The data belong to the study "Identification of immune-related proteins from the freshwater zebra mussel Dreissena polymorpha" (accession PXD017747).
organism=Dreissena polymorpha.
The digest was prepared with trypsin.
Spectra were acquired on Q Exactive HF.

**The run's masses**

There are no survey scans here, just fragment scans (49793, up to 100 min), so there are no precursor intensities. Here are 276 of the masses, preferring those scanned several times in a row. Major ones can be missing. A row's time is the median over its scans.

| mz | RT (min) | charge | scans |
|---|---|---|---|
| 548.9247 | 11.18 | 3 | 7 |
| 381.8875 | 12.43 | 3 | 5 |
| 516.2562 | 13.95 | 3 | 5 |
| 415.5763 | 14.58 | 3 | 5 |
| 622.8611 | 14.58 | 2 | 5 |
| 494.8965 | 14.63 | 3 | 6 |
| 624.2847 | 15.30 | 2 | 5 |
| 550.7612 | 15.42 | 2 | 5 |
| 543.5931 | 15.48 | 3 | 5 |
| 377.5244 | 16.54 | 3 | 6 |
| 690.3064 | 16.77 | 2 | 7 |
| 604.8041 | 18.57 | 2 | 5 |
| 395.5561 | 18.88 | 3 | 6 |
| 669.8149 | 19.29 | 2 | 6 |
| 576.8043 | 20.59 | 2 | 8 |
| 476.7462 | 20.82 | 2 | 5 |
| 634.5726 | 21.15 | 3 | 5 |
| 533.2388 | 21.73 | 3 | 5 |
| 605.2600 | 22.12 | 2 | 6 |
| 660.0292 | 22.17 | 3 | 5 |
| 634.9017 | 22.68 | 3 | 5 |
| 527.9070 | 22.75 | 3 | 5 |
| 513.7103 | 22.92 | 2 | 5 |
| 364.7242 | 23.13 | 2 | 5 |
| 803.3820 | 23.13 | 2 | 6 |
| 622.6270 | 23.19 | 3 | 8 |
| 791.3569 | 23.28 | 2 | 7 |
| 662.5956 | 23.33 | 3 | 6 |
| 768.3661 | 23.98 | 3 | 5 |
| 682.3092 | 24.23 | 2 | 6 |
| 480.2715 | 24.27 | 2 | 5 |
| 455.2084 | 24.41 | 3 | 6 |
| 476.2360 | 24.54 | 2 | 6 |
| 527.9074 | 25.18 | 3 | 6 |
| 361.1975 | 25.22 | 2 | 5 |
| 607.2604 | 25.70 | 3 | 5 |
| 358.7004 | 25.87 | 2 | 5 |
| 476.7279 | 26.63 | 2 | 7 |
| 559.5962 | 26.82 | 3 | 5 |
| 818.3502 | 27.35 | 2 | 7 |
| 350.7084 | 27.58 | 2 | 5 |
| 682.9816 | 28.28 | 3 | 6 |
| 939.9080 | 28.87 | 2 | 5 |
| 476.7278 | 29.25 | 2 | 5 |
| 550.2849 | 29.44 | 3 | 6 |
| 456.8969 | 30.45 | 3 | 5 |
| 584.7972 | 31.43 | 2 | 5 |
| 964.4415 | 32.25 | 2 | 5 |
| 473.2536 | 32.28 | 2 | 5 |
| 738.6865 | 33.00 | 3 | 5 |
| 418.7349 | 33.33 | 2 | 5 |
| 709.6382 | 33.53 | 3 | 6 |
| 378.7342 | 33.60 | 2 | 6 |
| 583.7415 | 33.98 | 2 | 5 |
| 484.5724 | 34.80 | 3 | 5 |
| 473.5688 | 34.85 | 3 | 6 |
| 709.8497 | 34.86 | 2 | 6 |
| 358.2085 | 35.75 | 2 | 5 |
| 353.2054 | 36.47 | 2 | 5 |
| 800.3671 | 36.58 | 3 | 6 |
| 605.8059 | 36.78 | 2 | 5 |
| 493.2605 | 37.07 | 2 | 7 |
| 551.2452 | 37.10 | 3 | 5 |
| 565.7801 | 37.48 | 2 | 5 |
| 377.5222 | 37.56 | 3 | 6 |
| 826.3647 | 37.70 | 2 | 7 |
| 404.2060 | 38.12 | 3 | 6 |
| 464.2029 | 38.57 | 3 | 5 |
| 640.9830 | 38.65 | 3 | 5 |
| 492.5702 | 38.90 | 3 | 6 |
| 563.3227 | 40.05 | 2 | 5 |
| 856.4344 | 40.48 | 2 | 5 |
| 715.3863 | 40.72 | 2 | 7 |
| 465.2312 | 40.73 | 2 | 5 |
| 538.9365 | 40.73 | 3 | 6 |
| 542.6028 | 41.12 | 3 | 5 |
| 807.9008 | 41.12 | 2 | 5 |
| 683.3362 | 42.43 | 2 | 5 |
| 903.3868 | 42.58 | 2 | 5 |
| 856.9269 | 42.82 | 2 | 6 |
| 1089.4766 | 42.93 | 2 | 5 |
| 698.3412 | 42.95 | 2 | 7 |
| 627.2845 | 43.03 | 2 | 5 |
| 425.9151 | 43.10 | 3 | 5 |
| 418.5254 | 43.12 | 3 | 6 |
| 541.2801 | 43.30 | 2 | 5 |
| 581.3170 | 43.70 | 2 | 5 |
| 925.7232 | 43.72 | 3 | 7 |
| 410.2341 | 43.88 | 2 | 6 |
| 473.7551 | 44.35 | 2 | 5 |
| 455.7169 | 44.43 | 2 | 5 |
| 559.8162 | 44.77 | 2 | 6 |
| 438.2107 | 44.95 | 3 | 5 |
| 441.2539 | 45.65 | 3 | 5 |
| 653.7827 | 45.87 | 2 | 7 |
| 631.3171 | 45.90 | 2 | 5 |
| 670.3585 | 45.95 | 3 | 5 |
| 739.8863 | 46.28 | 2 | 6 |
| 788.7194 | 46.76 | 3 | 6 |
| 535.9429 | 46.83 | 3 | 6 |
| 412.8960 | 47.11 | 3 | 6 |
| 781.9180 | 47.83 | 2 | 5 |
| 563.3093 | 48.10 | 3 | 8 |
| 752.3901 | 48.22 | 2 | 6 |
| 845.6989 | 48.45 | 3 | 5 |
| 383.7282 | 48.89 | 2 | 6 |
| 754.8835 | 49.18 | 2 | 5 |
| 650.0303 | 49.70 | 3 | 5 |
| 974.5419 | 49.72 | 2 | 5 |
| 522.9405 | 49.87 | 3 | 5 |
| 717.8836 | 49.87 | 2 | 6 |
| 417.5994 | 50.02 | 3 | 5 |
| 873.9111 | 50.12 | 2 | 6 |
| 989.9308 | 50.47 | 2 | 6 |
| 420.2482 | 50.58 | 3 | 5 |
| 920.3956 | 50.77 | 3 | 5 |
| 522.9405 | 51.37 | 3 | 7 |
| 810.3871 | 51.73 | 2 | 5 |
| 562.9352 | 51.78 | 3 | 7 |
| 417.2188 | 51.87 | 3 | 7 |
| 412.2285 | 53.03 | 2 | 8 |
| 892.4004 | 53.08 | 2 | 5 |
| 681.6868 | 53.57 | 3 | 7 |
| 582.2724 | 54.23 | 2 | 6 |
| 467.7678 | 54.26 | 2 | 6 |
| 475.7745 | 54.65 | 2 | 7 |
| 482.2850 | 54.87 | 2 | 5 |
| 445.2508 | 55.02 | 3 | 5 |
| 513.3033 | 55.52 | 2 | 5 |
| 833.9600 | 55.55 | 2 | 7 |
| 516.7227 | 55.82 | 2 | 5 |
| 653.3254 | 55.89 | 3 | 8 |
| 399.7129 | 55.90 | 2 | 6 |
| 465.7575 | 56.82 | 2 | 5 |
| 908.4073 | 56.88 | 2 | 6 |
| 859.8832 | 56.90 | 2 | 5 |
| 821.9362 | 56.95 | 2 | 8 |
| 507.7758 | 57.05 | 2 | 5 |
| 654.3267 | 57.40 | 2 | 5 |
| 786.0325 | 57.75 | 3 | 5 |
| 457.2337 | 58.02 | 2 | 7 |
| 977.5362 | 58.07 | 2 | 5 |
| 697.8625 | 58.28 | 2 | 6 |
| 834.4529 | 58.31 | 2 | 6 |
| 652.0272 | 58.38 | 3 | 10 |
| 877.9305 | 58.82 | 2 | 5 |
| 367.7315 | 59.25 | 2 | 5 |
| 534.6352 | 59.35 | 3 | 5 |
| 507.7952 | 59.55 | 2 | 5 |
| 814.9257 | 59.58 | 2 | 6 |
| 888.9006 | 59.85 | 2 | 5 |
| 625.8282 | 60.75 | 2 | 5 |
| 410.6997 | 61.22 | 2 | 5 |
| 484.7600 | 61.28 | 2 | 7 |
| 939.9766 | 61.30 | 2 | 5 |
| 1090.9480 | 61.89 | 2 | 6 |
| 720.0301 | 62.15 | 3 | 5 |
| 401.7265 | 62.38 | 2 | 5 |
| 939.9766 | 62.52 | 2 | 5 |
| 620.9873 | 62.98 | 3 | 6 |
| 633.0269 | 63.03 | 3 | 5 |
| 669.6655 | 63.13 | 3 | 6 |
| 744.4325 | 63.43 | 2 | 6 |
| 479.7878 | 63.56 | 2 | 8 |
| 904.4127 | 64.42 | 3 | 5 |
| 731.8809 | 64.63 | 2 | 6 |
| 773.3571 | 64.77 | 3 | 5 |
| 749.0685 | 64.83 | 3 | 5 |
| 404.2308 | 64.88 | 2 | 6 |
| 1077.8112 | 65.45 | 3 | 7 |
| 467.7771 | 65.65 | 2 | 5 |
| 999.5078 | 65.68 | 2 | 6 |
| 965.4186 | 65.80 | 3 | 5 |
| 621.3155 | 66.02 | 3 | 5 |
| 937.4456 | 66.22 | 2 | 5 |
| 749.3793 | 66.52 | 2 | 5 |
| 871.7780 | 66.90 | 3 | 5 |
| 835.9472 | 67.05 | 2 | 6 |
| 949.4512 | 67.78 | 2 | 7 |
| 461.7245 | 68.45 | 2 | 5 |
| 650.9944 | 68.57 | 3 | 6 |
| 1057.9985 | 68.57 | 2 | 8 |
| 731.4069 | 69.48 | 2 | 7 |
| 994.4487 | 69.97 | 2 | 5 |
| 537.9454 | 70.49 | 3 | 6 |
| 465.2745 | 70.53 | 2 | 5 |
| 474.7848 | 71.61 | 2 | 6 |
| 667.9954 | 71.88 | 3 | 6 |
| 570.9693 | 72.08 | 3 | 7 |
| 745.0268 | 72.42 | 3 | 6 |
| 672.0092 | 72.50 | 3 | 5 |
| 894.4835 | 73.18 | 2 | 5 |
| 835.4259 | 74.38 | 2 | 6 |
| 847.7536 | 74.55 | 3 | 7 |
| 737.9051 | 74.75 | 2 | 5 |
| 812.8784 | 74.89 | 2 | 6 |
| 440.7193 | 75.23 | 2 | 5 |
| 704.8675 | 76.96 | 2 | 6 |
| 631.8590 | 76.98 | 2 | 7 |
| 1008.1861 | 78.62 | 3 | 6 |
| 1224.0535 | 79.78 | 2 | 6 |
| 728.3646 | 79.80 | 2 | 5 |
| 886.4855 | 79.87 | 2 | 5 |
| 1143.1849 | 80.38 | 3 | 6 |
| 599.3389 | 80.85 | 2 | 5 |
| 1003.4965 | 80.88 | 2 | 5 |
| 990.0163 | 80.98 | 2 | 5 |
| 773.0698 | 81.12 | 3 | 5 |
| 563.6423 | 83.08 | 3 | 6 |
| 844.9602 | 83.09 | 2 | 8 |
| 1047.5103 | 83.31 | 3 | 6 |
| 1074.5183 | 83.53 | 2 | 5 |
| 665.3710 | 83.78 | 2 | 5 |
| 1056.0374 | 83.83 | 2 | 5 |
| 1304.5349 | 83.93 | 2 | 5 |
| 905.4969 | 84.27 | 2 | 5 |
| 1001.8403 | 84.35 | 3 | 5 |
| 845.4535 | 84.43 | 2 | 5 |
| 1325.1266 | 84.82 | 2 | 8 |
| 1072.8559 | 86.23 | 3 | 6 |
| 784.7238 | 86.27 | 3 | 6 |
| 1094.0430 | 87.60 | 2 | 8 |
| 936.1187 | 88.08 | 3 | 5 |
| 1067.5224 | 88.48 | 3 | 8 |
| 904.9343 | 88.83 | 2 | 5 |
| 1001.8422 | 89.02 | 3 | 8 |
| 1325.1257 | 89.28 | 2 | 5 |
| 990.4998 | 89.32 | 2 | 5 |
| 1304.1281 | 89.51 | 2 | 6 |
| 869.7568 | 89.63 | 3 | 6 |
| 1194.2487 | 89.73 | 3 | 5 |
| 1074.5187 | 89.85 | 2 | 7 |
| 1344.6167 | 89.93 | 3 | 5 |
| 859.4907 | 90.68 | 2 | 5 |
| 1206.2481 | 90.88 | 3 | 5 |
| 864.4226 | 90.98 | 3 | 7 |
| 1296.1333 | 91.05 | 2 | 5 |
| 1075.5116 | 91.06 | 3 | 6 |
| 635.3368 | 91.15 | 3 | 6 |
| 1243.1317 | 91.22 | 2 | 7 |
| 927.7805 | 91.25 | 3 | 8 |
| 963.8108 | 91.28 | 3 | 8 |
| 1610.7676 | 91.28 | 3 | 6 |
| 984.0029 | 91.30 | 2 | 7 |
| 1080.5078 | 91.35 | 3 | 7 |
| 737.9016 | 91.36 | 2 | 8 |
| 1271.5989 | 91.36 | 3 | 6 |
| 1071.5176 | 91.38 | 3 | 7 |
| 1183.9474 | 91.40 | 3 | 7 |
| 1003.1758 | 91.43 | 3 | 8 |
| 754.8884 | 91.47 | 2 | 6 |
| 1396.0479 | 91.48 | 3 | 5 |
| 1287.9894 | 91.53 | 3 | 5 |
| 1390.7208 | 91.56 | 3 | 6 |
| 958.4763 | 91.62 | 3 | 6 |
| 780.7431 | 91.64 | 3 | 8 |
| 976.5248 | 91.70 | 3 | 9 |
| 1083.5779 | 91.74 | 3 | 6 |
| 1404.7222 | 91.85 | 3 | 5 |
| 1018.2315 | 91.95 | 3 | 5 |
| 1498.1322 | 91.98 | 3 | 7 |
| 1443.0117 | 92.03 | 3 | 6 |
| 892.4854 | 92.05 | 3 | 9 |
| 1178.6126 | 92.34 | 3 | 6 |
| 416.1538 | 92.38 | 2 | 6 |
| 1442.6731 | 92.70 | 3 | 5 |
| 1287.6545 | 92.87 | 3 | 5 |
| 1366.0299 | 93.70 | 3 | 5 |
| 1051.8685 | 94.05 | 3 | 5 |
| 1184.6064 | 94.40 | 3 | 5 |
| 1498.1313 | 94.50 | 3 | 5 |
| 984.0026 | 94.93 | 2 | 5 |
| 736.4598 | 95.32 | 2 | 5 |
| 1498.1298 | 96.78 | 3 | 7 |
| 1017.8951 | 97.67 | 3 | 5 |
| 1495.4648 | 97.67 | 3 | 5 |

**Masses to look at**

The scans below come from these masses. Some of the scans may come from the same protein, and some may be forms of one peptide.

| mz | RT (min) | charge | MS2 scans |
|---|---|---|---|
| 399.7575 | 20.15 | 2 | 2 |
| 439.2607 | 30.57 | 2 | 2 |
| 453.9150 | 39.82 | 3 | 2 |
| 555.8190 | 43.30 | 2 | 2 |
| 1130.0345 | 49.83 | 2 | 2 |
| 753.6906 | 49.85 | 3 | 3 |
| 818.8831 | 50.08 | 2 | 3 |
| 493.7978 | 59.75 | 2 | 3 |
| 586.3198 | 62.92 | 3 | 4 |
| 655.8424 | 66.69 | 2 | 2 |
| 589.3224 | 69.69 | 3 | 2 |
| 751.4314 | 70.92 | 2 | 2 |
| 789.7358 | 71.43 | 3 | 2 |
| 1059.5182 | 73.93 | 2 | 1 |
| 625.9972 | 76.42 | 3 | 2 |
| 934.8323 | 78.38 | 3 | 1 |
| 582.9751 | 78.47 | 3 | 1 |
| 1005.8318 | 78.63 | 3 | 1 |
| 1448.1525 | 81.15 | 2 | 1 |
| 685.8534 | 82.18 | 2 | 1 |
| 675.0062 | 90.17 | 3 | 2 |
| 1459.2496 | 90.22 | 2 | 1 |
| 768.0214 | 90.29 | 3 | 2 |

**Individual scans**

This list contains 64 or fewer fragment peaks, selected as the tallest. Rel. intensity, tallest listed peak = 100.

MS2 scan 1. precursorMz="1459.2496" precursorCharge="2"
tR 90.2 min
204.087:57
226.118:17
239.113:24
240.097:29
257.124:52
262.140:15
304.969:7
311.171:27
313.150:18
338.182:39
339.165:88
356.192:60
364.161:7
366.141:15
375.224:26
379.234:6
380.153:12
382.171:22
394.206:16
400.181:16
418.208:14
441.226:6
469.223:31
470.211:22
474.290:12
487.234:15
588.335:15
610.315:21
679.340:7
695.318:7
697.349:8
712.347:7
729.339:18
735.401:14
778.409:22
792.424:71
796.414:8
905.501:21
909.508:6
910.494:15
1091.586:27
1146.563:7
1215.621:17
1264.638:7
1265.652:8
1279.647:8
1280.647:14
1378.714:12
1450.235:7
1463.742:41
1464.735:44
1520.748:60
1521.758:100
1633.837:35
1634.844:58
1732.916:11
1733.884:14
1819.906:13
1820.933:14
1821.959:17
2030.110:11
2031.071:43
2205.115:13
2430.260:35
Fragment annotation: 262.140 is y2 +DK | 375.224 is y3 +I | 474.290 is y4 +V | 588.335 is y5 +N | 735.401 is y6 +F | 792.424 is y7 +G | 257.124 is b2 +QQ | 356.192 is b3 +V | 239.113 is b2-H2O | 240.097 is b2-NH3 | 338.182 is b3-H2O | 339.165 is b3-NH3 | 1634.844 is b17-H2O | 1450.235 is precursor-H2O²⁺ | 226.118 is internal PGA | 313.150 is internal PGAS | 400.181 is internal PGASS | 418.208 is internal VGFN
Hits: {"QQVLPGASSPLSVFGPSGMWVGFNVIDK": 0.90}

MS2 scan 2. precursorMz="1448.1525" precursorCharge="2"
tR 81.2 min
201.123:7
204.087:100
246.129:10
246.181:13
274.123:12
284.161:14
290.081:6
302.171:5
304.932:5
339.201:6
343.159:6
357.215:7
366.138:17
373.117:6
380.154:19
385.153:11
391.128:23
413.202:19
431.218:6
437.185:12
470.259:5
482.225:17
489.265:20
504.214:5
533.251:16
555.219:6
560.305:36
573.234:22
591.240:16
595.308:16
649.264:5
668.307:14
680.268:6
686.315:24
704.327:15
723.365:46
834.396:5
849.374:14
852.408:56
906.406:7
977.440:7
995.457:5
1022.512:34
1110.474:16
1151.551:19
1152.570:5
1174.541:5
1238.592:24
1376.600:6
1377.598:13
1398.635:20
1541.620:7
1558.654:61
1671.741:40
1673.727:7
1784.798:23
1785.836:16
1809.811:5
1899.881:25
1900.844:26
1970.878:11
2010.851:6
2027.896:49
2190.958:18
Fragment annotation: 246.181 is y2 +VK | 489.265 is y4 +NE | 560.305 is y5 +A | 723.365 is y6 +Y | 852.408 is y7 +E | 1022.512 is y9 +GI | 1151.551 is y10 +E | 1238.592 is y11 +S | 1398.635 is y12 +C[Carbamidomethyl] | 1558.654 is y13 +C[Carbamidomethyl] | 1671.741 is y14 +L | 1784.798 is y15 +L | 1970.878 is y17 +AD | 2027.896 is y18 +G | 2190.958 is y19 +Y | 201.123 is b2 +SL | 302.171 is b3 +T | 431.218 is b4 +E | 591.240 is b5 +C[Carbamidomethyl] | 704.327 is b6 +L | 995.457 is b9 +YGA | 1110.474 is b10 +D | 357.215 is y3-H2O | 834.396 is y7-H2O | 1541.620 is y13-NH3 | 2010.851 is y18-NH3 | 284.161 is b3-H2O | 413.202 is b4-H2O | 573.234 is b5-H2O | 686.315 is b6-H2O | 849.374 is b7-H2O | 906.406 is b8-H2O | 977.440 is b9-H2O | 246.129 is internal C[Carbamidomethyl]L-CO | 274.123 is internal C[Carbamidomethyl]L | 290.081 is internal EC[Carbamidomethyl] | 343.159 is internal NEV | 373.117 is internal TEC[Carbamidomethyl]-H2O | 391.128 is internal TEC[Carbamidomethyl] | 437.185 is internal C[Carbamidomethyl]LY | 504.214 is internal LTEC[Carbamidomethyl]
Hits: {"SLTEC[Carbamidomethyl]LYGADLLC[Carbamidomethyl]C[Carbamidomethyl]SEGIEYANEVK isolated at M+1": 0.99}

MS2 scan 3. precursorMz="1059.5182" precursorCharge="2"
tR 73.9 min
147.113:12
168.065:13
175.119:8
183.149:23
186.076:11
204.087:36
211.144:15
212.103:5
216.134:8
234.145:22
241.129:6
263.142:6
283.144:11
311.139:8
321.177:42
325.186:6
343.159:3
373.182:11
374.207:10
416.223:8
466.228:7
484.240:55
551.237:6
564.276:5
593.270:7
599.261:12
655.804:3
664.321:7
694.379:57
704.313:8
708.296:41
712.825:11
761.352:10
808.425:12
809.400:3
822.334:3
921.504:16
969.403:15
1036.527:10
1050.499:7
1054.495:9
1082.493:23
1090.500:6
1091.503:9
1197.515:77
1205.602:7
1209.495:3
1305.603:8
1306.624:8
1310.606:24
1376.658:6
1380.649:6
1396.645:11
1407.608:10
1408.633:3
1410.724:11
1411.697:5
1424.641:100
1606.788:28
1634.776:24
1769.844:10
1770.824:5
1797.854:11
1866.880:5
Fragment annotation: 147.113 is y1 +K | 234.145 is y2 +S | 321.177 is y3 +S | 484.240 is y4 +Y | 694.379 is y6 +PI | 808.425 is y7 +N | 921.504 is y8 +L | 1036.527 is y9 +D | 1410.724 is y12 +NFI | 373.182 is b3 +TRD | 593.270 is b5 +GY | 708.296 is b6 +D | 822.334 is b7 +N | 969.403 is b8 +F | 1082.493 is b9 +I | 1197.515 is b10 +D | 599.261 is b10²⁺ | 1310.606 is b11 +L | 655.804 is b11²⁺ | 1424.641 is b12 +N | 712.825 is b12²⁺ | 761.352 is b13²⁺ +P | 1634.776 is b14 +I | 1797.854 is b15 +Y | 216.134 is y2-H2O | 466.228 is y4-H2O | 241.129 is b2-NH3 | 1407.608 is b12-NH3 | 704.313 is b12-NH3²⁺ | 1866.880 is b16-H2O | 1054.495 is a9 | 1396.645 is a12 | 1606.788 is a14 | 1769.844 is a15 | 1050.499 is precursor-H2O²⁺ | 183.149 is internal PI-CO | 211.144 is internal PI | 212.103 is internal NP | 325.186 is internal LNP | 343.159 is internal DLN | 374.207 is internal PIY
Hits: {"TRDGYDNFIDLNPIYSSK": 0.90}

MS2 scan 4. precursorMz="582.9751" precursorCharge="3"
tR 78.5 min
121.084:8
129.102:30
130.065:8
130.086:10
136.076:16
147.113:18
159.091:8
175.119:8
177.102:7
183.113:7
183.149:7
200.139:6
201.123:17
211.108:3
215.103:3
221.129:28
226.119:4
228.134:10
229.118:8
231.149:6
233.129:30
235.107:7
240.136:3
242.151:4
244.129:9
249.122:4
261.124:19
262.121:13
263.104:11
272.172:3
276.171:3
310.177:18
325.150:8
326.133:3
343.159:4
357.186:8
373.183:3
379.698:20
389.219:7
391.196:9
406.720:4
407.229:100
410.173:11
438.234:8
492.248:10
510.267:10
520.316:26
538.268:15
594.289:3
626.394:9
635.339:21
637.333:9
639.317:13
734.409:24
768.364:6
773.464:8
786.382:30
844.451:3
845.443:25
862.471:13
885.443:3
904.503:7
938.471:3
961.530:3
Fragment annotation: 147.113 is y1 +K | 310.177 is y2 +Y | 407.229 is y3 +P | 520.316 is y4 +L | 635.339 is y5 +D | 734.409 is y6 +V | 862.471 is y7 +Q | 961.530 is y8 +V | 249.122 is b2 +TF | 492.248 is b4 +KD | 639.317 is b5 +F | 786.382 is b6 +F | 885.443 is b7 +V | 129.102 is y1-H2O | 130.086 is y1-NH3 | 389.219 is y3-H2O | 844.451 is y7-H2O | 845.443 is y7-NH3 | 768.364 is b6-H2O | 221.129 is a2 | 200.139 is internal VQ-CO | 201.123 is internal DL-CO | 215.103 is internal VD | 228.134 is internal VQ | 229.118 is internal DL | 233.129 is internal PY-CO | 235.107 is internal DF-CO | 244.129 is internal KD | 261.124 is internal PY | 263.104 is internal DF | 276.171 is internal FK | 343.159 is internal QVD | 391.196 is internal FKD | 410.173 is internal DFF | 538.268 is internal FKDF | 136.076 is immonium Y
Hits: {"TFKDFFVQVDLPYK": 0.99}

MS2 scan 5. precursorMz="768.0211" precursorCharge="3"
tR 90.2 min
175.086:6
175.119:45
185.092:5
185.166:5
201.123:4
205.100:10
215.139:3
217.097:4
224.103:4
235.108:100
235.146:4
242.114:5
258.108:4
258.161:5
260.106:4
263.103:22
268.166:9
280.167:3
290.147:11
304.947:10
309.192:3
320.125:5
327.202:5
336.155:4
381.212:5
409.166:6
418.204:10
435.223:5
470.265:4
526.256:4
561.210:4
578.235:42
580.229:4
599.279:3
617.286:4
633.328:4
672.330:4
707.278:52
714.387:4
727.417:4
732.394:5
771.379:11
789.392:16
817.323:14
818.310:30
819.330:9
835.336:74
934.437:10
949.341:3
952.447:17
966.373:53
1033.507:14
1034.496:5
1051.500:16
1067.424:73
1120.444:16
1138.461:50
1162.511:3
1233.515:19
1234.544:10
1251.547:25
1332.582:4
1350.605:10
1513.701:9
Fragment annotation: 175.119 is y1 +R | 290.147 is y2 +D | 418.204 is y3 +Q | 578.235 is y4 +C[Carbamidomethyl] | 707.278 is y5 +E | 835.336 is y6 +Q | 966.373 is y7 +M | 1067.424 is y8 +T | 1138.461 is y9 +A | 1251.547 is y10 +L | 1350.605 is y11 +V | 263.103 is b2 +DF | 320.125 is b3 +G | 617.286 is b6 +PSL | 952.447 is b9 +TAY | 1051.500 is b10 +V | 561.210 is y4-NH3 | 817.323 is y6-H2O | 818.310 is y6-NH3 | 409.166 is y6-H2O²⁺ | 949.341 is y7-NH3 | 1120.444 is y9-H2O | 599.279 is b6-H2O | 934.437 is b9-H2O | 1033.507 is b10-H2O | 235.108 is a2 | 185.092 is internal PS | 201.123 is internal SL | 215.139 is internal LT | 224.103 is internal GPS-H2O | 242.114 is internal GPS | 258.108 is internal QE | 260.106 is internal MQ | 336.155 is internal TAY | 435.223 is internal TAYV | 633.328 is internal PSLTAY
Hits: {"DFGPSLTAYVLATMQEC[Carbamidomethyl]QDR": 0.99}

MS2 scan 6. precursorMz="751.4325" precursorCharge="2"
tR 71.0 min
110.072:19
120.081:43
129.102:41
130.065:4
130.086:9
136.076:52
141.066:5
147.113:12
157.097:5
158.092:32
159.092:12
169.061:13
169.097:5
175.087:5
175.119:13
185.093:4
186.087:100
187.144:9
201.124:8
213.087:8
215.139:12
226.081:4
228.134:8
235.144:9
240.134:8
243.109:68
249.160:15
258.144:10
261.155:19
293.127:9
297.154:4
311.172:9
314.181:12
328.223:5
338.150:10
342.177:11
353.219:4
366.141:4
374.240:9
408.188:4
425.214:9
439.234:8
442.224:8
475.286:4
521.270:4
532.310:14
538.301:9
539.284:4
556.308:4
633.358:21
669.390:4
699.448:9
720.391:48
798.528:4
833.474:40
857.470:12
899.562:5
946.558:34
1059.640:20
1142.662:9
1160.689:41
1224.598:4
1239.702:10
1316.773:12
Fragment annotation: 147.113 is y1 +K | 261.155 is y2 +N | 374.240 is y3 +L | 475.286 is y4 +T | 532.310 is y5 +G | 633.358 is y6 +T | 720.391 is y7 +S | 833.474 is y8 +I | 946.558 is y9 +L | 1059.640 is y10 +L | 1160.689 is y11 +T | 1316.773 is y13 +GV | 186.087 is b2 +NA | 243.109 is b3 +G | 342.177 is b4 +V | 556.308 is b6 +TL | 669.390 is b7 +L | 129.102 is y1-H2O | 130.086 is y1-NH3 | 169.061 is b2-NH3 | 226.081 is b3-NH3 | 425.214 is b5-H2O | 538.301 is b6-H2O | 539.284 is b6-NH3 | 158.092 is a2 | 314.181 is a4 | 157.097 is internal GV | 187.144 is internal TL-CO | 201.124 is internal VT | 215.139 is internal TL | 228.134 is internal LN | 240.134 is internal GVT-H2O | 258.144 is internal GVT | 328.223 is internal TLL
Hits: {"NAGVTLLISTGTLNK": 0.99}

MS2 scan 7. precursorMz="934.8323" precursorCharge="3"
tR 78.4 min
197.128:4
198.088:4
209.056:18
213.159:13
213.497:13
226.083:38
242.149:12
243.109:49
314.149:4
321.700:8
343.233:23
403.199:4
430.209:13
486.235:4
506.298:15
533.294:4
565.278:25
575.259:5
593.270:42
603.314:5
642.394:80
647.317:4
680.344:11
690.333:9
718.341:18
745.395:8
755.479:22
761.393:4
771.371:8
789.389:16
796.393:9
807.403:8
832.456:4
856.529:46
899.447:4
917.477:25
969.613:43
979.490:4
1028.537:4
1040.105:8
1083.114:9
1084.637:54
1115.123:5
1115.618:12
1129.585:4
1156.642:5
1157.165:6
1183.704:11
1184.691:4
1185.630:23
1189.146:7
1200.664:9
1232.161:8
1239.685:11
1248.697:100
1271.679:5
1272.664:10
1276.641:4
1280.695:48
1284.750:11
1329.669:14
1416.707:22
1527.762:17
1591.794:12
Fragment annotation: 642.394 is y6 | 321.700 is y6²⁺ | 755.479 is y7 +L | 856.529 is y8 +T | 969.613 is y9 +L | 1084.637 is y10 +D | 1183.704 is y11 +V | 1284.750 is y12 +T | 1115.123 is y21²⁺ | 1232.161 is y23²⁺ +SF | 1280.695 is y24²⁺ +P | 243.109 is b2 +NQ | 1129.585 is b21²⁺ | 1083.114 is y21-CH4SO²⁺ | 1248.697 is y24-CH4SO²⁺ | 1271.679 is y24-H2O²⁺ | 226.083 is b2-NH3 | 197.128 is internal PV
Hits: {"NQPSFSGIRPSVTM[Oxidation]TVDLTLPVSALR": 0.90}
Looks chimeric with: VILQSGSPNAAWAILSDK (2+), giving 213.159 is b2 | 832.456 is y7 | 1185.630 is y11 | 1272.664 is y12 | 1416.707 is y14

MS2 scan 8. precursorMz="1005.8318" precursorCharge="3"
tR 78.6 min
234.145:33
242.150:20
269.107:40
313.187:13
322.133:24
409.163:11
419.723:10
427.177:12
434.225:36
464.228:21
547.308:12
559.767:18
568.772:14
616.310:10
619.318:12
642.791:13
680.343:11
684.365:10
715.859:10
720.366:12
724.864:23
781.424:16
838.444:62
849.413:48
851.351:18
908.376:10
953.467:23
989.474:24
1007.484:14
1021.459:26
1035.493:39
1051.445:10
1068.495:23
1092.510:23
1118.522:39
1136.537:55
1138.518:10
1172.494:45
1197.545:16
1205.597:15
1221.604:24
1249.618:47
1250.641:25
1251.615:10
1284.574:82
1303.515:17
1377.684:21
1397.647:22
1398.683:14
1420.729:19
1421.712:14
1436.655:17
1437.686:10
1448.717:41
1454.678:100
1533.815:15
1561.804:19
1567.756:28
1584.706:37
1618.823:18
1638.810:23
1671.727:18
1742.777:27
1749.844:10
Fragment annotation: 234.145 is y2 +SK | 434.225 is y4 +AE | 547.308 is y5 +I | 684.365 is y6 +H | 781.424 is y7 +P | 838.444 is y8 +G | 419.723 is y8²⁺ | 953.467 is y9 +D | 1068.495 is y10 +D | 1197.545 is y11 +E | 1284.574 is y12 +S | 642.791 is y12²⁺ | 1397.647 is y13 +I | 1454.678 is y14 +G | 1567.756 is y15 +I | 1638.810 is y16 +A | 619.318 is b5 | 720.366 is b6 +T | 849.413 is b7 +E | 1035.493 is b8 +W | 1136.537 is b9 +T | 568.772 is b9²⁺ | 1249.618 is b10 +I | 1377.684 is b11 +Q | 1448.717 is b12 +A | 724.864 is b12²⁺ | 1561.804 is b13 +I | 1618.823 is b14 +G | 1436.655 is y14-H2O | 1749.844 is y17-NH3 | 1118.522 is b9-H2O | 559.767 is b9-H2O²⁺ | 616.310 is b10-H2O²⁺ | 680.343 is b11-H2O²⁺ | 715.859 is b12-H2O²⁺ | 1420.729 is a12 | 1533.815 is a13 | 242.150 is internal IQ | 313.187 is internal IQA
Hits: {"FRDSITEWTIQAIGISEDDGPHIAESK": 0.99}
Looks chimeric with: HMASPLAMPSMMFDSMAR (2+), giving 269.107 is b2 | 427.177 is b4 | 464.228 is y4 | 1172.494 is y10 | 1584.706 is y14 | 1671.727 is y15 | 1742.777 is y16

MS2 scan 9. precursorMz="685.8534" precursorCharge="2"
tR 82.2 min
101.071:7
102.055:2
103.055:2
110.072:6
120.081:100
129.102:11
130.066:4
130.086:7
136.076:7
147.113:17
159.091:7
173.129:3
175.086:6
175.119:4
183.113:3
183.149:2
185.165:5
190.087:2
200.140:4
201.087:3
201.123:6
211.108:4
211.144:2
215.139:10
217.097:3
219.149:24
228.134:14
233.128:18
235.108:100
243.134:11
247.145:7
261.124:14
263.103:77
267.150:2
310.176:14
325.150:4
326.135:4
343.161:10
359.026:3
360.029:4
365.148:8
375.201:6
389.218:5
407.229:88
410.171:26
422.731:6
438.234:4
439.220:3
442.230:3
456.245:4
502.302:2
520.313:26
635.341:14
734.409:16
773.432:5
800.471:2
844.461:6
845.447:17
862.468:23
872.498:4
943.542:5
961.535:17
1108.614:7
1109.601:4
Compared with scan 4, the neutral mass is about 376.21 Da lighter. Shared peaks include that scan's y1, y2, y3, y4, y5, y6, y7 and y8. Moved by the same mass: that scan's b5 to 263.103 (b2 here), b6 to 410.171 (b3 here).
Fragment annotation: 147.113 is y1 +K | 310.176 is y2 +Y | 407.229 is y3 +P | 520.313 is y4 +L | 635.341 is y5 +D | 734.409 is y6 +V | 862.468 is y7 +Q | 961.535 is y8 +V | 1108.614 is y9 +F | 263.103 is b2 +DF | 410.171 is b3 +F | 129.102 is y1-H2O | 130.086 is y1-NH3 | 389.218 is y3-H2O | 502.302 is y4-H2O | 844.461 is y7-H2O | 845.447 is y7-NH3 | 422.731 is y7-H2O²⁺ | 235.108 is a2 | 183.149 is internal LP-CO | 200.140 is internal VQ-CO | 211.144 is internal LP | 219.149 is internal FV-CO | 228.134 is internal VQ | 233.128 is internal PY-CO | 247.145 is internal FV | 261.124 is internal PY | 343.161 is internal QVD | 375.201 is internal FVQ | 442.230 is internal VQVD | 456.245 is internal QVDL | 101.071 is immonium Q | 120.081 is immonium F | 136.076 is immonium Y
Hits: {"DFFVQVDLPYK": 0.99}

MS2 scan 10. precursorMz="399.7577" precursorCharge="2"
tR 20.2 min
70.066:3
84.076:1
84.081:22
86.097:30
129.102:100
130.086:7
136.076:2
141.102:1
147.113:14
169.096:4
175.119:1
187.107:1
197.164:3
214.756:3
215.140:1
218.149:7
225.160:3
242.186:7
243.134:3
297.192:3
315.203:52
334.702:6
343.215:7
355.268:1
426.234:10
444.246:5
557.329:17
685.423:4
Fragment annotation: 147.113 is y1 +K | 218.149 is y2 +A | 315.203 is y3 +P | 444.246 is y4 +E | 557.329 is y5 +I | 685.423 is y6 +K | 343.215 is y6²⁺ | 242.186 is b2 +LK | 355.268 is b3 +I | 129.102 is y1-H2O | 130.086 is y1-NH3 | 297.192 is y3-H2O | 426.234 is y4-H2O | 334.702 is y6-NH3²⁺ | 225.160 is b2-NH3 | 141.102 is internal PA-CO | 169.096 is internal PA | 215.140 is internal IE-CO | 243.134 is internal IE | 70.066 is immonium P | 84.081 is immonium K-NH3 | 86.097 is immonium L/I
Hits: {"LKIEPAK": 0.99}

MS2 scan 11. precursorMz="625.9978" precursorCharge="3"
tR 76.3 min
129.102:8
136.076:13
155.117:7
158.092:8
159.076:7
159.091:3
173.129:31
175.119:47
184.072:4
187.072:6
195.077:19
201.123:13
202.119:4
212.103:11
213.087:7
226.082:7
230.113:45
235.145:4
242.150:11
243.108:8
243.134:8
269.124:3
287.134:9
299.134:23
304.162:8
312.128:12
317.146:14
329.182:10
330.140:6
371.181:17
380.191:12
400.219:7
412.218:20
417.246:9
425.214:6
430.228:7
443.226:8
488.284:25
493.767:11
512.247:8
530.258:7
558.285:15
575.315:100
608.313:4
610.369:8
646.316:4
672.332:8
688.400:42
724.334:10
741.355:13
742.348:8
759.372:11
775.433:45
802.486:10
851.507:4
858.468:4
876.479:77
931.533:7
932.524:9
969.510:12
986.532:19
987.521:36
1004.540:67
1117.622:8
Fragment annotation: 175.119 is y1 +R | 304.162 is y2 +E | 417.246 is y3 +L | 488.284 is y4 +A | 575.315 is y5 +S | 688.400 is y6 +I | 775.433 is y7 +S | 876.479 is y8 +T | 1004.540 is y9 +Q | 1117.622 is y10 +I | 230.113 is b2 +TQ | 317.146 is b3 +S | 430.228 is b4 +I | 558.285 is b5 +Q | 672.332 is b6 +N | 158.092 is y1-NH3 | 287.134 is y2-NH3 | 400.219 is y3-NH3 | 858.468 is y8-H2O | 986.532 is y9-H2O | 987.521 is y9-NH3 | 493.767 is y9-H2O²⁺ | 212.103 is b2-H2O | 213.087 is b2-NH3 | 299.134 is b3-H2O | 412.218 is b4-H2O | 741.355 is b7-H2O | 202.119 is a2 | 159.076 is internal SA | 173.129 is internal SI-CO | 201.123 is internal SI | 242.150 is internal IQ | 243.108 is internal QN | 243.134 is internal LE | 312.128 is internal QNS-H2O | 329.182 is internal QSI | 330.140 is internal QNS | 443.226 is internal SIQN
Hits: {"TQSIQNSIQTSISALER": 0.99}

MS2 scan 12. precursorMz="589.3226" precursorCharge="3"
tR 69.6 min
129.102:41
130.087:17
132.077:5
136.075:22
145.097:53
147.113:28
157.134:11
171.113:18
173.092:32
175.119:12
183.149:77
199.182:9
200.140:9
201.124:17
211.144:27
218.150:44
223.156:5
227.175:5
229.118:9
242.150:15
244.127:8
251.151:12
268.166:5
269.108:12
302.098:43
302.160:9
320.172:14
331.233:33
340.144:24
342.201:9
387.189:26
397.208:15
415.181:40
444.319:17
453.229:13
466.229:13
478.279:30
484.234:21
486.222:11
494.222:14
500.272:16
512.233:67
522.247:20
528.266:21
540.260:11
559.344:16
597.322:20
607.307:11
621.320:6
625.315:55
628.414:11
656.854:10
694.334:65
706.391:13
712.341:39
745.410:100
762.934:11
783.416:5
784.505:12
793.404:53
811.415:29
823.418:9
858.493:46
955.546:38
Fragment annotation: 147.113 is y1 +K | 218.150 is y2 +A | 331.233 is y3 +I | 444.319 is y4 +I | 559.344 is y5 +D | 745.410 is y7 +GE | 858.493 is y8 +L | 955.546 is y9 +P | 478.279 is y9²⁺ | 173.092 is b2 +TA | 244.127 is b3 +A | 512.233 is b5 +MH | 625.315 is b6 +L | 712.341 is b7 +S | 811.415 is b8 +V | 129.102 is y1-H2O | 130.087 is y1-NH3 | 200.140 is y2-H2O | 201.124 is y2-NH3 | 494.222 is b5-H2O | 607.307 is b6-H2O | 694.334 is b7-H2O | 793.404 is b8-H2O | 397.208 is b8-H2O²⁺ | 145.097 is a2 | 484.234 is a5 | 597.322 is a6 | 783.416 is a8 | 171.113 is internal LG | 183.149 is internal PL-CO | 199.182 is internal II-CO | 211.144 is internal PL | 223.156 is internal HL-CO | 227.175 is internal II | 229.118 is internal DI | 251.151 is internal HL | 268.166 is internal PLG | 269.108 is internal MH | 302.098 is internal GED | 340.144 is internal AMH | 342.201 is internal DII | 415.181 is internal LGED | 453.229 is internal AMHL
Hits: {"TAAMHLSVPLGEDIIAK": 0.99}

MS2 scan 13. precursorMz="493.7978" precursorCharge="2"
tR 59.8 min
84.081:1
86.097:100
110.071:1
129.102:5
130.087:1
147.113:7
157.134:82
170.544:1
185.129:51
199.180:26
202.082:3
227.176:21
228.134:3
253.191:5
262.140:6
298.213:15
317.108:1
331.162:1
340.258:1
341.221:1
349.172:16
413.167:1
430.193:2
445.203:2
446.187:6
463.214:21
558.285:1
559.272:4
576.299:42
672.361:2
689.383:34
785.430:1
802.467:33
Fragment annotation: 147.113 is y1 +K | 262.140 is y2 +D | 349.172 is y3 +S | 463.214 is y4 +N | 576.299 is y5 +L | 689.383 is y6 +L | 802.467 is y7 +L | 185.129 is b2 +AL | 298.213 is b3 +L | 129.102 is y1-H2O | 130.087 is y1-NH3 | 331.162 is y3-H2O | 445.203 is y4-H2O | 446.187 is y4-NH3 | 558.285 is y5-H2O | 559.272 is y5-NH3 | 672.361 is y6-NH3 | 157.134 is a2 | 199.180 is internal LL-CO | 202.082 is internal NS | 227.176 is internal LL | 228.134 is internal LN | 317.108 is internal NSD | 340.258 is internal LLL | 341.221 is internal LLN | 430.193 is internal LNSD | 84.081 is immonium K-NH3 | 86.097 is immonium L/I
Hits: {"ALLLLNSDK": 0.99}

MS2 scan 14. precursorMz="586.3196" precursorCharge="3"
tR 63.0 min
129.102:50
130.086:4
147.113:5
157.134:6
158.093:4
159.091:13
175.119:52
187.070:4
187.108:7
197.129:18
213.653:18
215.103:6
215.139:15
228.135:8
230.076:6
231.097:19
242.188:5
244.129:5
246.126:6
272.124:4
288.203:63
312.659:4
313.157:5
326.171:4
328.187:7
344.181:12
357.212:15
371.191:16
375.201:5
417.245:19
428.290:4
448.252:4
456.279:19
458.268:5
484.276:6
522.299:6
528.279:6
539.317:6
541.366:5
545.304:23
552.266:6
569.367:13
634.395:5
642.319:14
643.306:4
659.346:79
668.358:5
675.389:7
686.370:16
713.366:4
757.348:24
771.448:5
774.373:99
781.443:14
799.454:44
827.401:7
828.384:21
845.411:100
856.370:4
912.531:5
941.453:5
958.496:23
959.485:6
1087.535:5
Fragment annotation: 175.119 is y1 +R | 288.203 is y2 +I | 417.245 is y3 +E | 545.304 is y4 +Q | 659.346 is y5 +N | 774.373 is y6 +D | 845.411 is y7 +A | 958.496 is y8 +I | 1087.535 is y9 +E | 242.188 is b2 +IK | 357.212 is b3 +D | 456.279 is b4 +V | 569.367 is b5 +I | 799.454 is b7 +TE | 912.531 is b8 +I | 158.093 is y1-NH3 | 528.279 is y4-NH3 | 642.319 is y5-NH3 | 757.348 is y6-NH3 | 827.401 is y7-H2O | 828.384 is y7-NH3 | 781.443 is b7-H2O | 428.290 is a4 | 187.070 is internal AD | 187.108 is internal DV-CO | 197.129 is internal IT-H2O | 215.103 is internal DV | 215.139 is internal IT | 230.076 is internal DN | 231.097 is internal TE | 244.129 is internal KD | 326.171 is internal ITE-H2O | 328.187 is internal DVI | 344.181 is internal ITE | 371.191 is internal QEI
Hits: {"IKDVITEIADNQEIR": 0.98}

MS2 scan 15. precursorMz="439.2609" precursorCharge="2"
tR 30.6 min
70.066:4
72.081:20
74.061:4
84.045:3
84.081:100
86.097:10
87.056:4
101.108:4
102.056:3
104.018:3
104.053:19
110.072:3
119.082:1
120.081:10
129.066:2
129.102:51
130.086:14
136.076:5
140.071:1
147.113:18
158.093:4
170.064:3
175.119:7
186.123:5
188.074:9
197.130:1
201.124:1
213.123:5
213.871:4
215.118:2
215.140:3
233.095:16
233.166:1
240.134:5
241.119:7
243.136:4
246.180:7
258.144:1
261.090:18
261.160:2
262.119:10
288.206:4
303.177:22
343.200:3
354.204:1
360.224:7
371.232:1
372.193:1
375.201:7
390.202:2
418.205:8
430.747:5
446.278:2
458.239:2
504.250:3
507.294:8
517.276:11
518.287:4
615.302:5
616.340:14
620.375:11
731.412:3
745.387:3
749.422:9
Fragment annotation: 147.113 is y1 +K | 246.180 is y2 +V | 360.224 is y3 +N | 507.294 is y4 +F | 620.375 is y5 +L | 749.422 is y6 +E | 258.144 is b2 +KE | 371.232 is b3 +L | 731.412 is b6 +FNV | 129.102 is y1-H2O | 130.086 is y1-NH3 | 343.200 is y3-NH3 | 240.134 is b2-H2O | 241.119 is b2-NH3 | 354.204 is b3-NH3 | 615.302 is b5-NH3 | 101.108 is a1 | 430.747 is precursor-NH3²⁺ | 372.193 is internal ELF-H2O | 375.201 is internal LFN | 390.202 is internal ELF | 72.081 is immonium V | 84.045 is immonium E-H2O | 84.081 is immonium K-NH3 | 86.097 is immonium L/I | 87.056 is immonium N | 102.056 is immonium E | 120.081 is immonium F
Hits: {"KELFNVK": 0.99}

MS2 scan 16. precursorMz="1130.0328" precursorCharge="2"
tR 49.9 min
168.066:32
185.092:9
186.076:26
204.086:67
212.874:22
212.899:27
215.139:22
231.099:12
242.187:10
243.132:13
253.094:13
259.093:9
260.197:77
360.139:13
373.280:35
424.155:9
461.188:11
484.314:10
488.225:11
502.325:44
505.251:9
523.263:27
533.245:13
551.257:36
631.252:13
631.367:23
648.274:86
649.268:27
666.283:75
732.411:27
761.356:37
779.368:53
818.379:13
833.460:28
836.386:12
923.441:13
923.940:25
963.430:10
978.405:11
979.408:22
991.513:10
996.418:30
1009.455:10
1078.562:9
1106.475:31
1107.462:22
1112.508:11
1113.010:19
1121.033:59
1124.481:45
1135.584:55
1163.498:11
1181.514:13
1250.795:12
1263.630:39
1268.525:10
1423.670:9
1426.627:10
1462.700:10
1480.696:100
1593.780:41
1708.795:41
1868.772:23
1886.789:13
Fragment annotation: 260.197 is y2 +LK | 373.280 is y3 +I | 502.325 is y4 +E | 631.367 is y5 +E | 732.411 is y6 +T | 833.460 is y7 +T | 1078.562 is y10 +SGT | 1135.584 is y11 +G | 1263.630 is y13 +GA | 1423.670 is y14 +C[Carbamidomethyl] | 1480.696 is y15 +G | 1593.780 is y16 +L | 1708.795 is y17 +D | 923.441 is y18²⁺ +H | 243.132 is b2 +EI | 551.257 is b5 +GNH | 666.283 is b6 +D | 779.368 is b7 +L | 836.386 is b8 +G | 996.418 is b9 +C[Carbamidomethyl] | 1124.481 is b11 +GA | 1181.514 is b12 +G | 1268.525 is b13 +S | 1886.789 is b19 | 242.187 is y2-H2O | 484.314 is y4-H2O | 1462.700 is y15-H2O | 533.245 is b5-H2O | 648.274 is b6-H2O | 761.356 is b7-H2O | 818.379 is b8-H2O | 978.405 is b9-H2O | 979.408 is b9-NH3 | 1106.475 is b11-H2O | 1107.462 is b11-NH3 | 1163.498 is b12-H2O | 1868.772 is b19-H2O | 215.139 is a2 | 523.263 is a5 | 1121.033 is precursor-H2O²⁺ | 231.099 is internal TE | 253.094 is internal HD | 259.093 is internal EE | 360.139 is internal TEE | 424.155 is internal GNHD | 461.188 is internal TTEE | 923.940 is y18²⁺ 13C
Hits: {"EIGNHDLGC[Carbamidomethyl]GAGSGTTTEEILK": 0.99}

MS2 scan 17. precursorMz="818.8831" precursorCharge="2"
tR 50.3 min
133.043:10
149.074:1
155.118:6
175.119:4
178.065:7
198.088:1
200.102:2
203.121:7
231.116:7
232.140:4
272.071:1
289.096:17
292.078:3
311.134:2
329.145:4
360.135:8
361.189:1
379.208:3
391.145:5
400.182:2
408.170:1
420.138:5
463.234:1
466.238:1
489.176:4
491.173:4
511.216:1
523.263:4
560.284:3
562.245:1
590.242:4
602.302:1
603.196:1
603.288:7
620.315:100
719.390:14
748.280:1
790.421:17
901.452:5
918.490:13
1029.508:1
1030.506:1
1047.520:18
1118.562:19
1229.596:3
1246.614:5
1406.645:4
Fragment annotation: 175.119 is y1 +R | 232.140 is y2 +G | 379.208 is y3 +F | 466.238 is y4 +S | 523.263 is y5 +G | 620.315 is y6 +P | 719.390 is y7 +V | 790.421 is y8 +A | 918.490 is y9 +Q | 1047.520 is y10 +E | 1118.562 is y11 +A | 1246.614 is y12 +Q | 1406.645 is y13 +C[Carbamidomethyl] | 231.116 is b2 +VM | 391.145 is b3 +C[Carbamidomethyl] | 590.242 is b5 +QA | 602.302 is y6-H2O | 603.288 is y6-NH3 | 901.452 is y9-NH3 | 1029.508 is y10-H2O | 1030.506 is y10-NH3 | 1229.596 is y12-NH3 | 203.121 is a2 | 562.245 is a5 | 200.102 is internal QA | 289.096 is internal C[Carbamidomethyl]Q | 292.078 is internal MC[Carbamidomethyl] | 311.134 is internal QAE-H2O | 329.145 is internal QAE | 360.135 is internal C[Carbamidomethyl]QA | 400.182 is internal AEQA | 420.138 is internal MC[Carbamidomethyl]Q | 489.176 is internal C[Carbamidomethyl]QAE | 491.173 is internal MC[Carbamidomethyl]QA | 133.043 is immonium C(cam)
Hits: {"VMC[Carbamidomethyl]QAEQAVPGSFGR": 0.99}

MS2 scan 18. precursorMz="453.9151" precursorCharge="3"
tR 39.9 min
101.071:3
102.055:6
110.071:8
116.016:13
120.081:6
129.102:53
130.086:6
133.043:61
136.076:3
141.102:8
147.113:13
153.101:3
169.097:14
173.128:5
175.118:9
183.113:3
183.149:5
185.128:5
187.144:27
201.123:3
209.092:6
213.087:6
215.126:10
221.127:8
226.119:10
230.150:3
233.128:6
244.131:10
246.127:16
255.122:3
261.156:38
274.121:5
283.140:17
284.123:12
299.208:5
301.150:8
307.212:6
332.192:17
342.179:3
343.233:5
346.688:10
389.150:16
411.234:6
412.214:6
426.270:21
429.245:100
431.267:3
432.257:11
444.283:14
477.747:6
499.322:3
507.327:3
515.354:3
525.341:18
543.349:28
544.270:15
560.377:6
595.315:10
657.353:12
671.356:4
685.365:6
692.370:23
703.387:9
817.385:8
Fragment annotation: 147.113 is y1 +K | 261.156 is y2 +N | 332.192 is y3 +A | 429.245 is y4 +P | 215.126 is y4²⁺ | 544.270 is y5 +D | 657.353 is y6 +L | 817.385 is y7 +C[Carbamidomethyl] | 230.150 is b2 +KT | 343.233 is b3 +I | 444.283 is b4 +T | 543.349 is b5 +V | 129.102 is y1-H2O | 130.086 is y1-NH3 | 244.131 is y2-NH3 | 411.234 is y4-H2O | 426.270 is b4-H2O | 525.341 is b5-H2O | 685.365 is b6-H2O | 515.354 is a5 | 141.102 is internal PA-CO | 169.097 is internal PA | 173.128 is internal TV-CO | 183.113 is internal TV-H2O | 201.123 is internal TV | 213.087 is internal DP | 246.127 is internal C[Carbamidomethyl]L-CO | 274.121 is internal C[Carbamidomethyl]L | 283.140 is internal PAN | 284.123 is internal DPA | 389.150 is internal C[Carbamidomethyl]LD | 133.043 is immonium C(cam)
Hits: {"KTITVC[Carbamidomethyl]LDPANK": 0.99}

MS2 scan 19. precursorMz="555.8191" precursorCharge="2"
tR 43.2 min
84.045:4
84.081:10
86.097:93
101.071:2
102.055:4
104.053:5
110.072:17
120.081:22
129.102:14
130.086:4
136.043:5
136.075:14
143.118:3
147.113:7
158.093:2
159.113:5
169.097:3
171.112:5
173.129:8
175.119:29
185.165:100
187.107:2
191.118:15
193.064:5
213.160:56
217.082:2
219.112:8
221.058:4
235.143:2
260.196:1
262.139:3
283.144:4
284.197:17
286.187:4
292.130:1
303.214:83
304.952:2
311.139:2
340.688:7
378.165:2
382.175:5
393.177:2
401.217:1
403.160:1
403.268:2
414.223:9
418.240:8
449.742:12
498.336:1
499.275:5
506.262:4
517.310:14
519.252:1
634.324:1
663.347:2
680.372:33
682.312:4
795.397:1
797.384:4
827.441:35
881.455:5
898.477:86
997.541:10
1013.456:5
Fragment annotation: 175.119 is y1 +R | 303.214 is y2 +K | 418.240 is y3 +D | 517.310 is y4 +V | 680.372 is y5 +Y | 340.688 is y5²⁺ | 827.441 is y6 +F | 414.223 is y6²⁺ | 898.477 is y7 +A | 449.742 is y7²⁺ | 997.541 is y8 +V | 499.275 is y8²⁺ | 213.160 is b2 +IV | 284.197 is b3 +A | 158.093 is y1-NH3 | 286.187 is y2-NH3 | 401.217 is y3-NH3 | 663.347 is y5-NH3 | 881.455 is y7-NH3 | 185.165 is a2 | 143.118 is internal VA-CO | 171.112 is internal VA | 191.118 is internal AF-CO | 219.112 is internal AF | 283.144 is internal FY-CO | 311.139 is internal FY | 378.165 is internal YVD | 382.175 is internal AFY | 506.262 is internal YVDK | 84.081 is immonium K-NH3 | 86.097 is immonium L/I | 120.081 is immonium F | 136.075 is immonium Y
Hits: {"IVAFYVDKR": 0.99}

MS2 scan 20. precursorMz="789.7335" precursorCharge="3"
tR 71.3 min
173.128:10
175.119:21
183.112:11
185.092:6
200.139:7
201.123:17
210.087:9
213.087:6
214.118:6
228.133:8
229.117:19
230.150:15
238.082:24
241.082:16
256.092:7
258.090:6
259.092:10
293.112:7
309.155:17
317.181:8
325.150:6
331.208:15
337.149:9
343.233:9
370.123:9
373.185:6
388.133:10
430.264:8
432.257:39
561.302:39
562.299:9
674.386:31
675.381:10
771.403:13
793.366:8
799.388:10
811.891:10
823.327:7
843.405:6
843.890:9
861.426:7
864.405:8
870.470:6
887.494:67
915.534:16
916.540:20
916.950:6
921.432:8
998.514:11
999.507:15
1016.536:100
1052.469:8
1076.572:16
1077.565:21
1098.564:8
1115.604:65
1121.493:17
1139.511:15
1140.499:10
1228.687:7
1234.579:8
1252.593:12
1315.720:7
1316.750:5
Fragment annotation: 175.119 is y1 +R | 331.208 is y3 +GV | 432.257 is y4 +T | 561.302 is y5 +E | 674.386 is y6 +L | 887.494 is y8 +VN | 1016.536 is y9 +E | 1115.604 is y10 +V | 1228.687 is y11 +I | 1315.720 is y12 +S | 230.150 is b2 +TK | 317.181 is b3 +S | 793.366 is b7 | 864.405 is b8 +A | 921.432 is b9 +G | 1052.469 is b10 +M | 1139.511 is b11 +S | 1252.593 is b12 +I | 771.403 is y7-NH3 | 870.470 is y8-NH3 | 998.514 is y9-H2O | 999.507 is y9-NH3 | 1098.564 is y10-NH3 | 1121.493 is b11-H2O | 1234.579 is b12-H2O | 173.128 is internal SI-CO | 183.112 is internal SI-H2O | 185.092 is internal SP | 200.139 is internal NL-CO | 201.123 is internal SI | 214.118 is internal VN | 228.133 is internal NL | 229.117 is internal VE | 293.112 is internal YE
Hits: {"TKSPSYEAGMSIVEVNLETGVR": 0.99}

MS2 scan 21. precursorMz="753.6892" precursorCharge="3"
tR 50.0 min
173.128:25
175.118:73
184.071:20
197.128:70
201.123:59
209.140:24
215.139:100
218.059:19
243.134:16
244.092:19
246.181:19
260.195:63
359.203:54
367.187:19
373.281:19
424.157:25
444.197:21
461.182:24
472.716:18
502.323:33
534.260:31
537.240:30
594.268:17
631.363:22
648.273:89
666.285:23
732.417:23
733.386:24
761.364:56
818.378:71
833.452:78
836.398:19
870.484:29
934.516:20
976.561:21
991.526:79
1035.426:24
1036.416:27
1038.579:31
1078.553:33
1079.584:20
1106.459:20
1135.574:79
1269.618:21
The same neutral mass as scan 16, at another charge and at about the same time. Shared peaks include that scan's y2, y3, y4, y5, y6, y7, y10 and y11.
Fragment annotation: 260.195 is y2 +LK | 373.281 is y3 +I | 502.323 is y4 +E | 631.363 is y5 +E | 732.417 is y6 +T | 833.452 is y7 +T | 934.516 is y8 +T | 991.526 is y9 +G | 1078.553 is y10 +S | 1135.574 is y11 +G | 243.134 is b2 +EI | 666.285 is b6 | 836.398 is b8 +LG | 648.273 is b6-H2O | 761.364 is b7-H2O | 818.378 is b8-H2O | 1035.426 is b10-H2O | 1036.416 is b10-NH3 | 1106.459 is b11-H2O | 215.139 is a2 | 218.059 is internal GC[Carbamidomethyl] | 424.157 is internal GNHD
Hits: {"EIGNHDLGC[Carbamidomethyl]GAGSGTTTEEILK": 0.99}

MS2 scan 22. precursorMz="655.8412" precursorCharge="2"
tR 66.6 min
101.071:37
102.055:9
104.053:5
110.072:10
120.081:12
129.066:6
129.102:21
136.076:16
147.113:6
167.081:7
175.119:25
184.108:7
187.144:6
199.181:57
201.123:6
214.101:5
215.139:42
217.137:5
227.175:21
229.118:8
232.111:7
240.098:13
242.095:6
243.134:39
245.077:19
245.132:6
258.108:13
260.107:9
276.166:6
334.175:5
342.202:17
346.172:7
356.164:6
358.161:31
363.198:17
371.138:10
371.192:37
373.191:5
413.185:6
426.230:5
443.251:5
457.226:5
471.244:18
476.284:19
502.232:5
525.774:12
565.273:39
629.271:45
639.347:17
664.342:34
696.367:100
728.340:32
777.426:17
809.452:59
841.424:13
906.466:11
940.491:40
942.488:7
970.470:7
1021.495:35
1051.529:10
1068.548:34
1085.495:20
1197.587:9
Fragment annotation: 175.119 is y1 +R | 276.166 is y2 +T | 363.198 is y3 +S | 476.284 is y4 +L | 639.347 is y5 +Y | 696.367 is y6 +G | 809.452 is y7 +L | 940.491 is y8 +M | 1068.548 is y9 +Q | 1197.587 is y10 +E | 243.134 is b2 +IE | 371.192 is b3 +Q | 502.232 is b4 +M | 346.172 is y3-NH3 | 1051.529 is y9-NH3 | 525.774 is y9-H2O²⁺ | 215.139 is a2 | 201.123 is internal LS | 217.137 is internal ML-CO | 232.111 is internal QM-CO | 240.098 is internal EQ-H2O | 245.132 is internal ML | 258.108 is internal EQ | 260.107 is internal QM | 334.175 is internal LGY | 373.191 is internal QML | 101.071 is immonium Q | 102.055 is immonium E | 104.053 is immonium M | 136.076 is immonium Y
Hits: {"IEQMLGYLSTR": 0.99}

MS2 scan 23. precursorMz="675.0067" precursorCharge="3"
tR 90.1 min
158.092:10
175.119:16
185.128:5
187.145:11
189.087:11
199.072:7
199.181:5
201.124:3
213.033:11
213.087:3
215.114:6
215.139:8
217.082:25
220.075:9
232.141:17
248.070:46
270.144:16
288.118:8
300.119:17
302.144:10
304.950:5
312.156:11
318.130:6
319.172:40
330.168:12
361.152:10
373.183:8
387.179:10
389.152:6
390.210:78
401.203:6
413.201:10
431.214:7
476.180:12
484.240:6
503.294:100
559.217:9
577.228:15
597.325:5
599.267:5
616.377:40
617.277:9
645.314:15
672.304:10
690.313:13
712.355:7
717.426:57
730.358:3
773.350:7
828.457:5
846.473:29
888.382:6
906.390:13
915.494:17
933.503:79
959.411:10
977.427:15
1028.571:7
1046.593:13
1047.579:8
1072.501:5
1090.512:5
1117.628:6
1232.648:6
Fragment annotation: 175.119 is y1 +R | 232.141 is y2 +G | 319.172 is y3 +S | 390.210 is y4 +A | 503.294 is y5 +L | 616.377 is y6 +L | 717.426 is y7 +T | 846.473 is y8 +E | 933.503 is y9 +S | 1046.593 is y10 +L | 1117.628 is y11 +A | 1232.648 is y12 +D | 248.070 is b2 +SC[Carbamidomethyl] | 361.152 is b3 +L | 476.180 is b4 +D | 577.228 is b5 +T | 690.313 is b6 +L | 906.390 is b8 +TD | 977.427 is b9 +A | 1090.512 is b10 +L | 158.092 is y1-NH3 | 215.114 is y2-NH3 | 302.144 is y3-NH3 | 373.183 is y4-NH3 | 828.457 is y8-H2O | 915.494 is y9-H2O | 1028.571 is y10-H2O | 559.217 is b5-H2O | 672.304 is b6-H2O | 773.350 is b7-H2O | 888.382 is b8-H2O | 959.411 is b9-H2O | 1072.501 is b10-H2O | 220.075 is a2 | 185.128 is internal AL | 187.145 is internal TL-CO | 189.087 is internal DT-CO | 199.072 is internal DT-H2O | 201.124 is internal LS | 215.139 is internal TL | 217.082 is internal DT | 288.118 is internal TDA | 300.119 is internal SET-H2O | 312.156 is internal LDT-H2O | 318.130 is internal SET | 330.168 is internal LDT | 389.152 is internal C[Carbamidomethyl]LD | 401.203 is internal LTDA | 431.214 is internal DTLT
Hits: {"SC[Carbamidomethyl]LDTLTDALSETLLASGR": 0.99}

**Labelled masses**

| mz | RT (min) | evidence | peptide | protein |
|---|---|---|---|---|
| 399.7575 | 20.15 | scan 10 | LKIEPAK | NTR domain-containing protein (A0A9D4E2J1) |
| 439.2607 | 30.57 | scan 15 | KELFNVK | NTR domain-containing protein (A0A9D4E2J1) |
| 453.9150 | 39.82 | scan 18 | KTITVC[Carbamidomethyl]LDPANK | NTR domain-containing protein (A0A9D4E2J1) |
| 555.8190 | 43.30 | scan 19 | IVAFYVDKR | NTR domain-containing protein (A0A9D4E2J1) |
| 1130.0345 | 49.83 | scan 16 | EIGNHDLGC[Carbamidomethyl]GAGSGTTTEEILK | NTR domain-containing protein (A0A9D4E2J1) |
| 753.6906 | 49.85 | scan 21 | EIGNHDLGC[Carbamidomethyl]GAGSGTTTEEILK | NTR domain-containing protein (A0A9D4E2J1) |
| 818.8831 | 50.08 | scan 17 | VMC[Carbamidomethyl]QAEQAVPGSFGR | NTR domain-containing protein (A0A9D4E2J1) |
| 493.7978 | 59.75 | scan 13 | ALLLLNSDK | NTR domain-containing protein (A0A9D4E2J1) |
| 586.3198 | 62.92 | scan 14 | IKDVITEIADNQEIR | NTR domain-containing protein (A0A9D4E2J1) |
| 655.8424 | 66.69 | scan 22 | IEQMLGYLSTR | NTR domain-containing protein (A0A9D4E2J1) |
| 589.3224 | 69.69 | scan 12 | TAAMHLSVPLGEDIIAK | NTR domain-containing protein (A0A9D4E2J1) |
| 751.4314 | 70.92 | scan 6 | NAGVTLLISTGTLNK | NTR domain-containing protein (A0A9D4E2J1) |
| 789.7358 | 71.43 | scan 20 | TKSPSYEAGMSIVEVNLETGVR | NTR domain-containing protein (A0A9D4E2J1) |
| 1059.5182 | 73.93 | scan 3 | TRDGYDNFIDLNPIYSSK | NTR domain-containing protein (A0A9D4E2J1) |
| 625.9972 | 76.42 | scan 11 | TQSIQNSIQTSISALER | NTR domain-containing protein (A0A9D4E2J1) |
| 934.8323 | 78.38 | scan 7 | NQPSFSGIRPSVTM[Oxidation]TVDLTLPVSALR | NTR domain-containing protein (A0A9D4E2J1) |
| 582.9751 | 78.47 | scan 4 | TFKDFFVQVDLPYK | NTR domain-containing protein (A0A9D4E2J1) |
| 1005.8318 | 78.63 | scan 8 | FRDSITEWTIQAIGISEDDGPHIAESK | NTR domain-containing protein (A0A9D4E2J1) |
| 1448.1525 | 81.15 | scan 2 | SLTEC[Carbamidomethyl]LYGADLLC[Carbamidomethyl]C[Carbamidomethyl]SEGIEYANEVK isolated at M+1 | NTR domain-containing protein (A0A9D4E2J1) |
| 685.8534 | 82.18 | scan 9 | DFFVQVDLPYK | NTR domain-containing protein (A0A9D4E2J1) |
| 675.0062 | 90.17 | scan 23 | SC[Carbamidomethyl]LDTLTDALSETLLASGR | NTR domain-containing protein (A0A9D4E2J1) |
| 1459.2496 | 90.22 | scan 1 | QQVLPGASSPLSVFGPSGMWVGFNVIDK | NTR domain-containing protein (A0A9D4E2J1) |
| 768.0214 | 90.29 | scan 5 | DFGPSLTAYVLATMQEC[Carbamidomethyl]QDR | NTR domain-containing protein (A0A9D4E2J1) |

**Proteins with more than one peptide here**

- Scans 1, 2, 3, 4, 5, 6, 7, 8, 9, 10, 11, 12, 13, 14, 15, 16, 17, 18, 19, 20, 21, 22 and 23: 22 peptides of NTR domain-containing protein (DPMN_172131, A0A9D4E2J1). These scans cover residues 506-522, 529-537, 559-602, 612-648, 667-691, 741-759, 808-834, 838-851, 855-861, 955-966, 979-1004, 1113-1127, 1130-1195, 1394-1408 and 1459-1480 of its 1747 residues.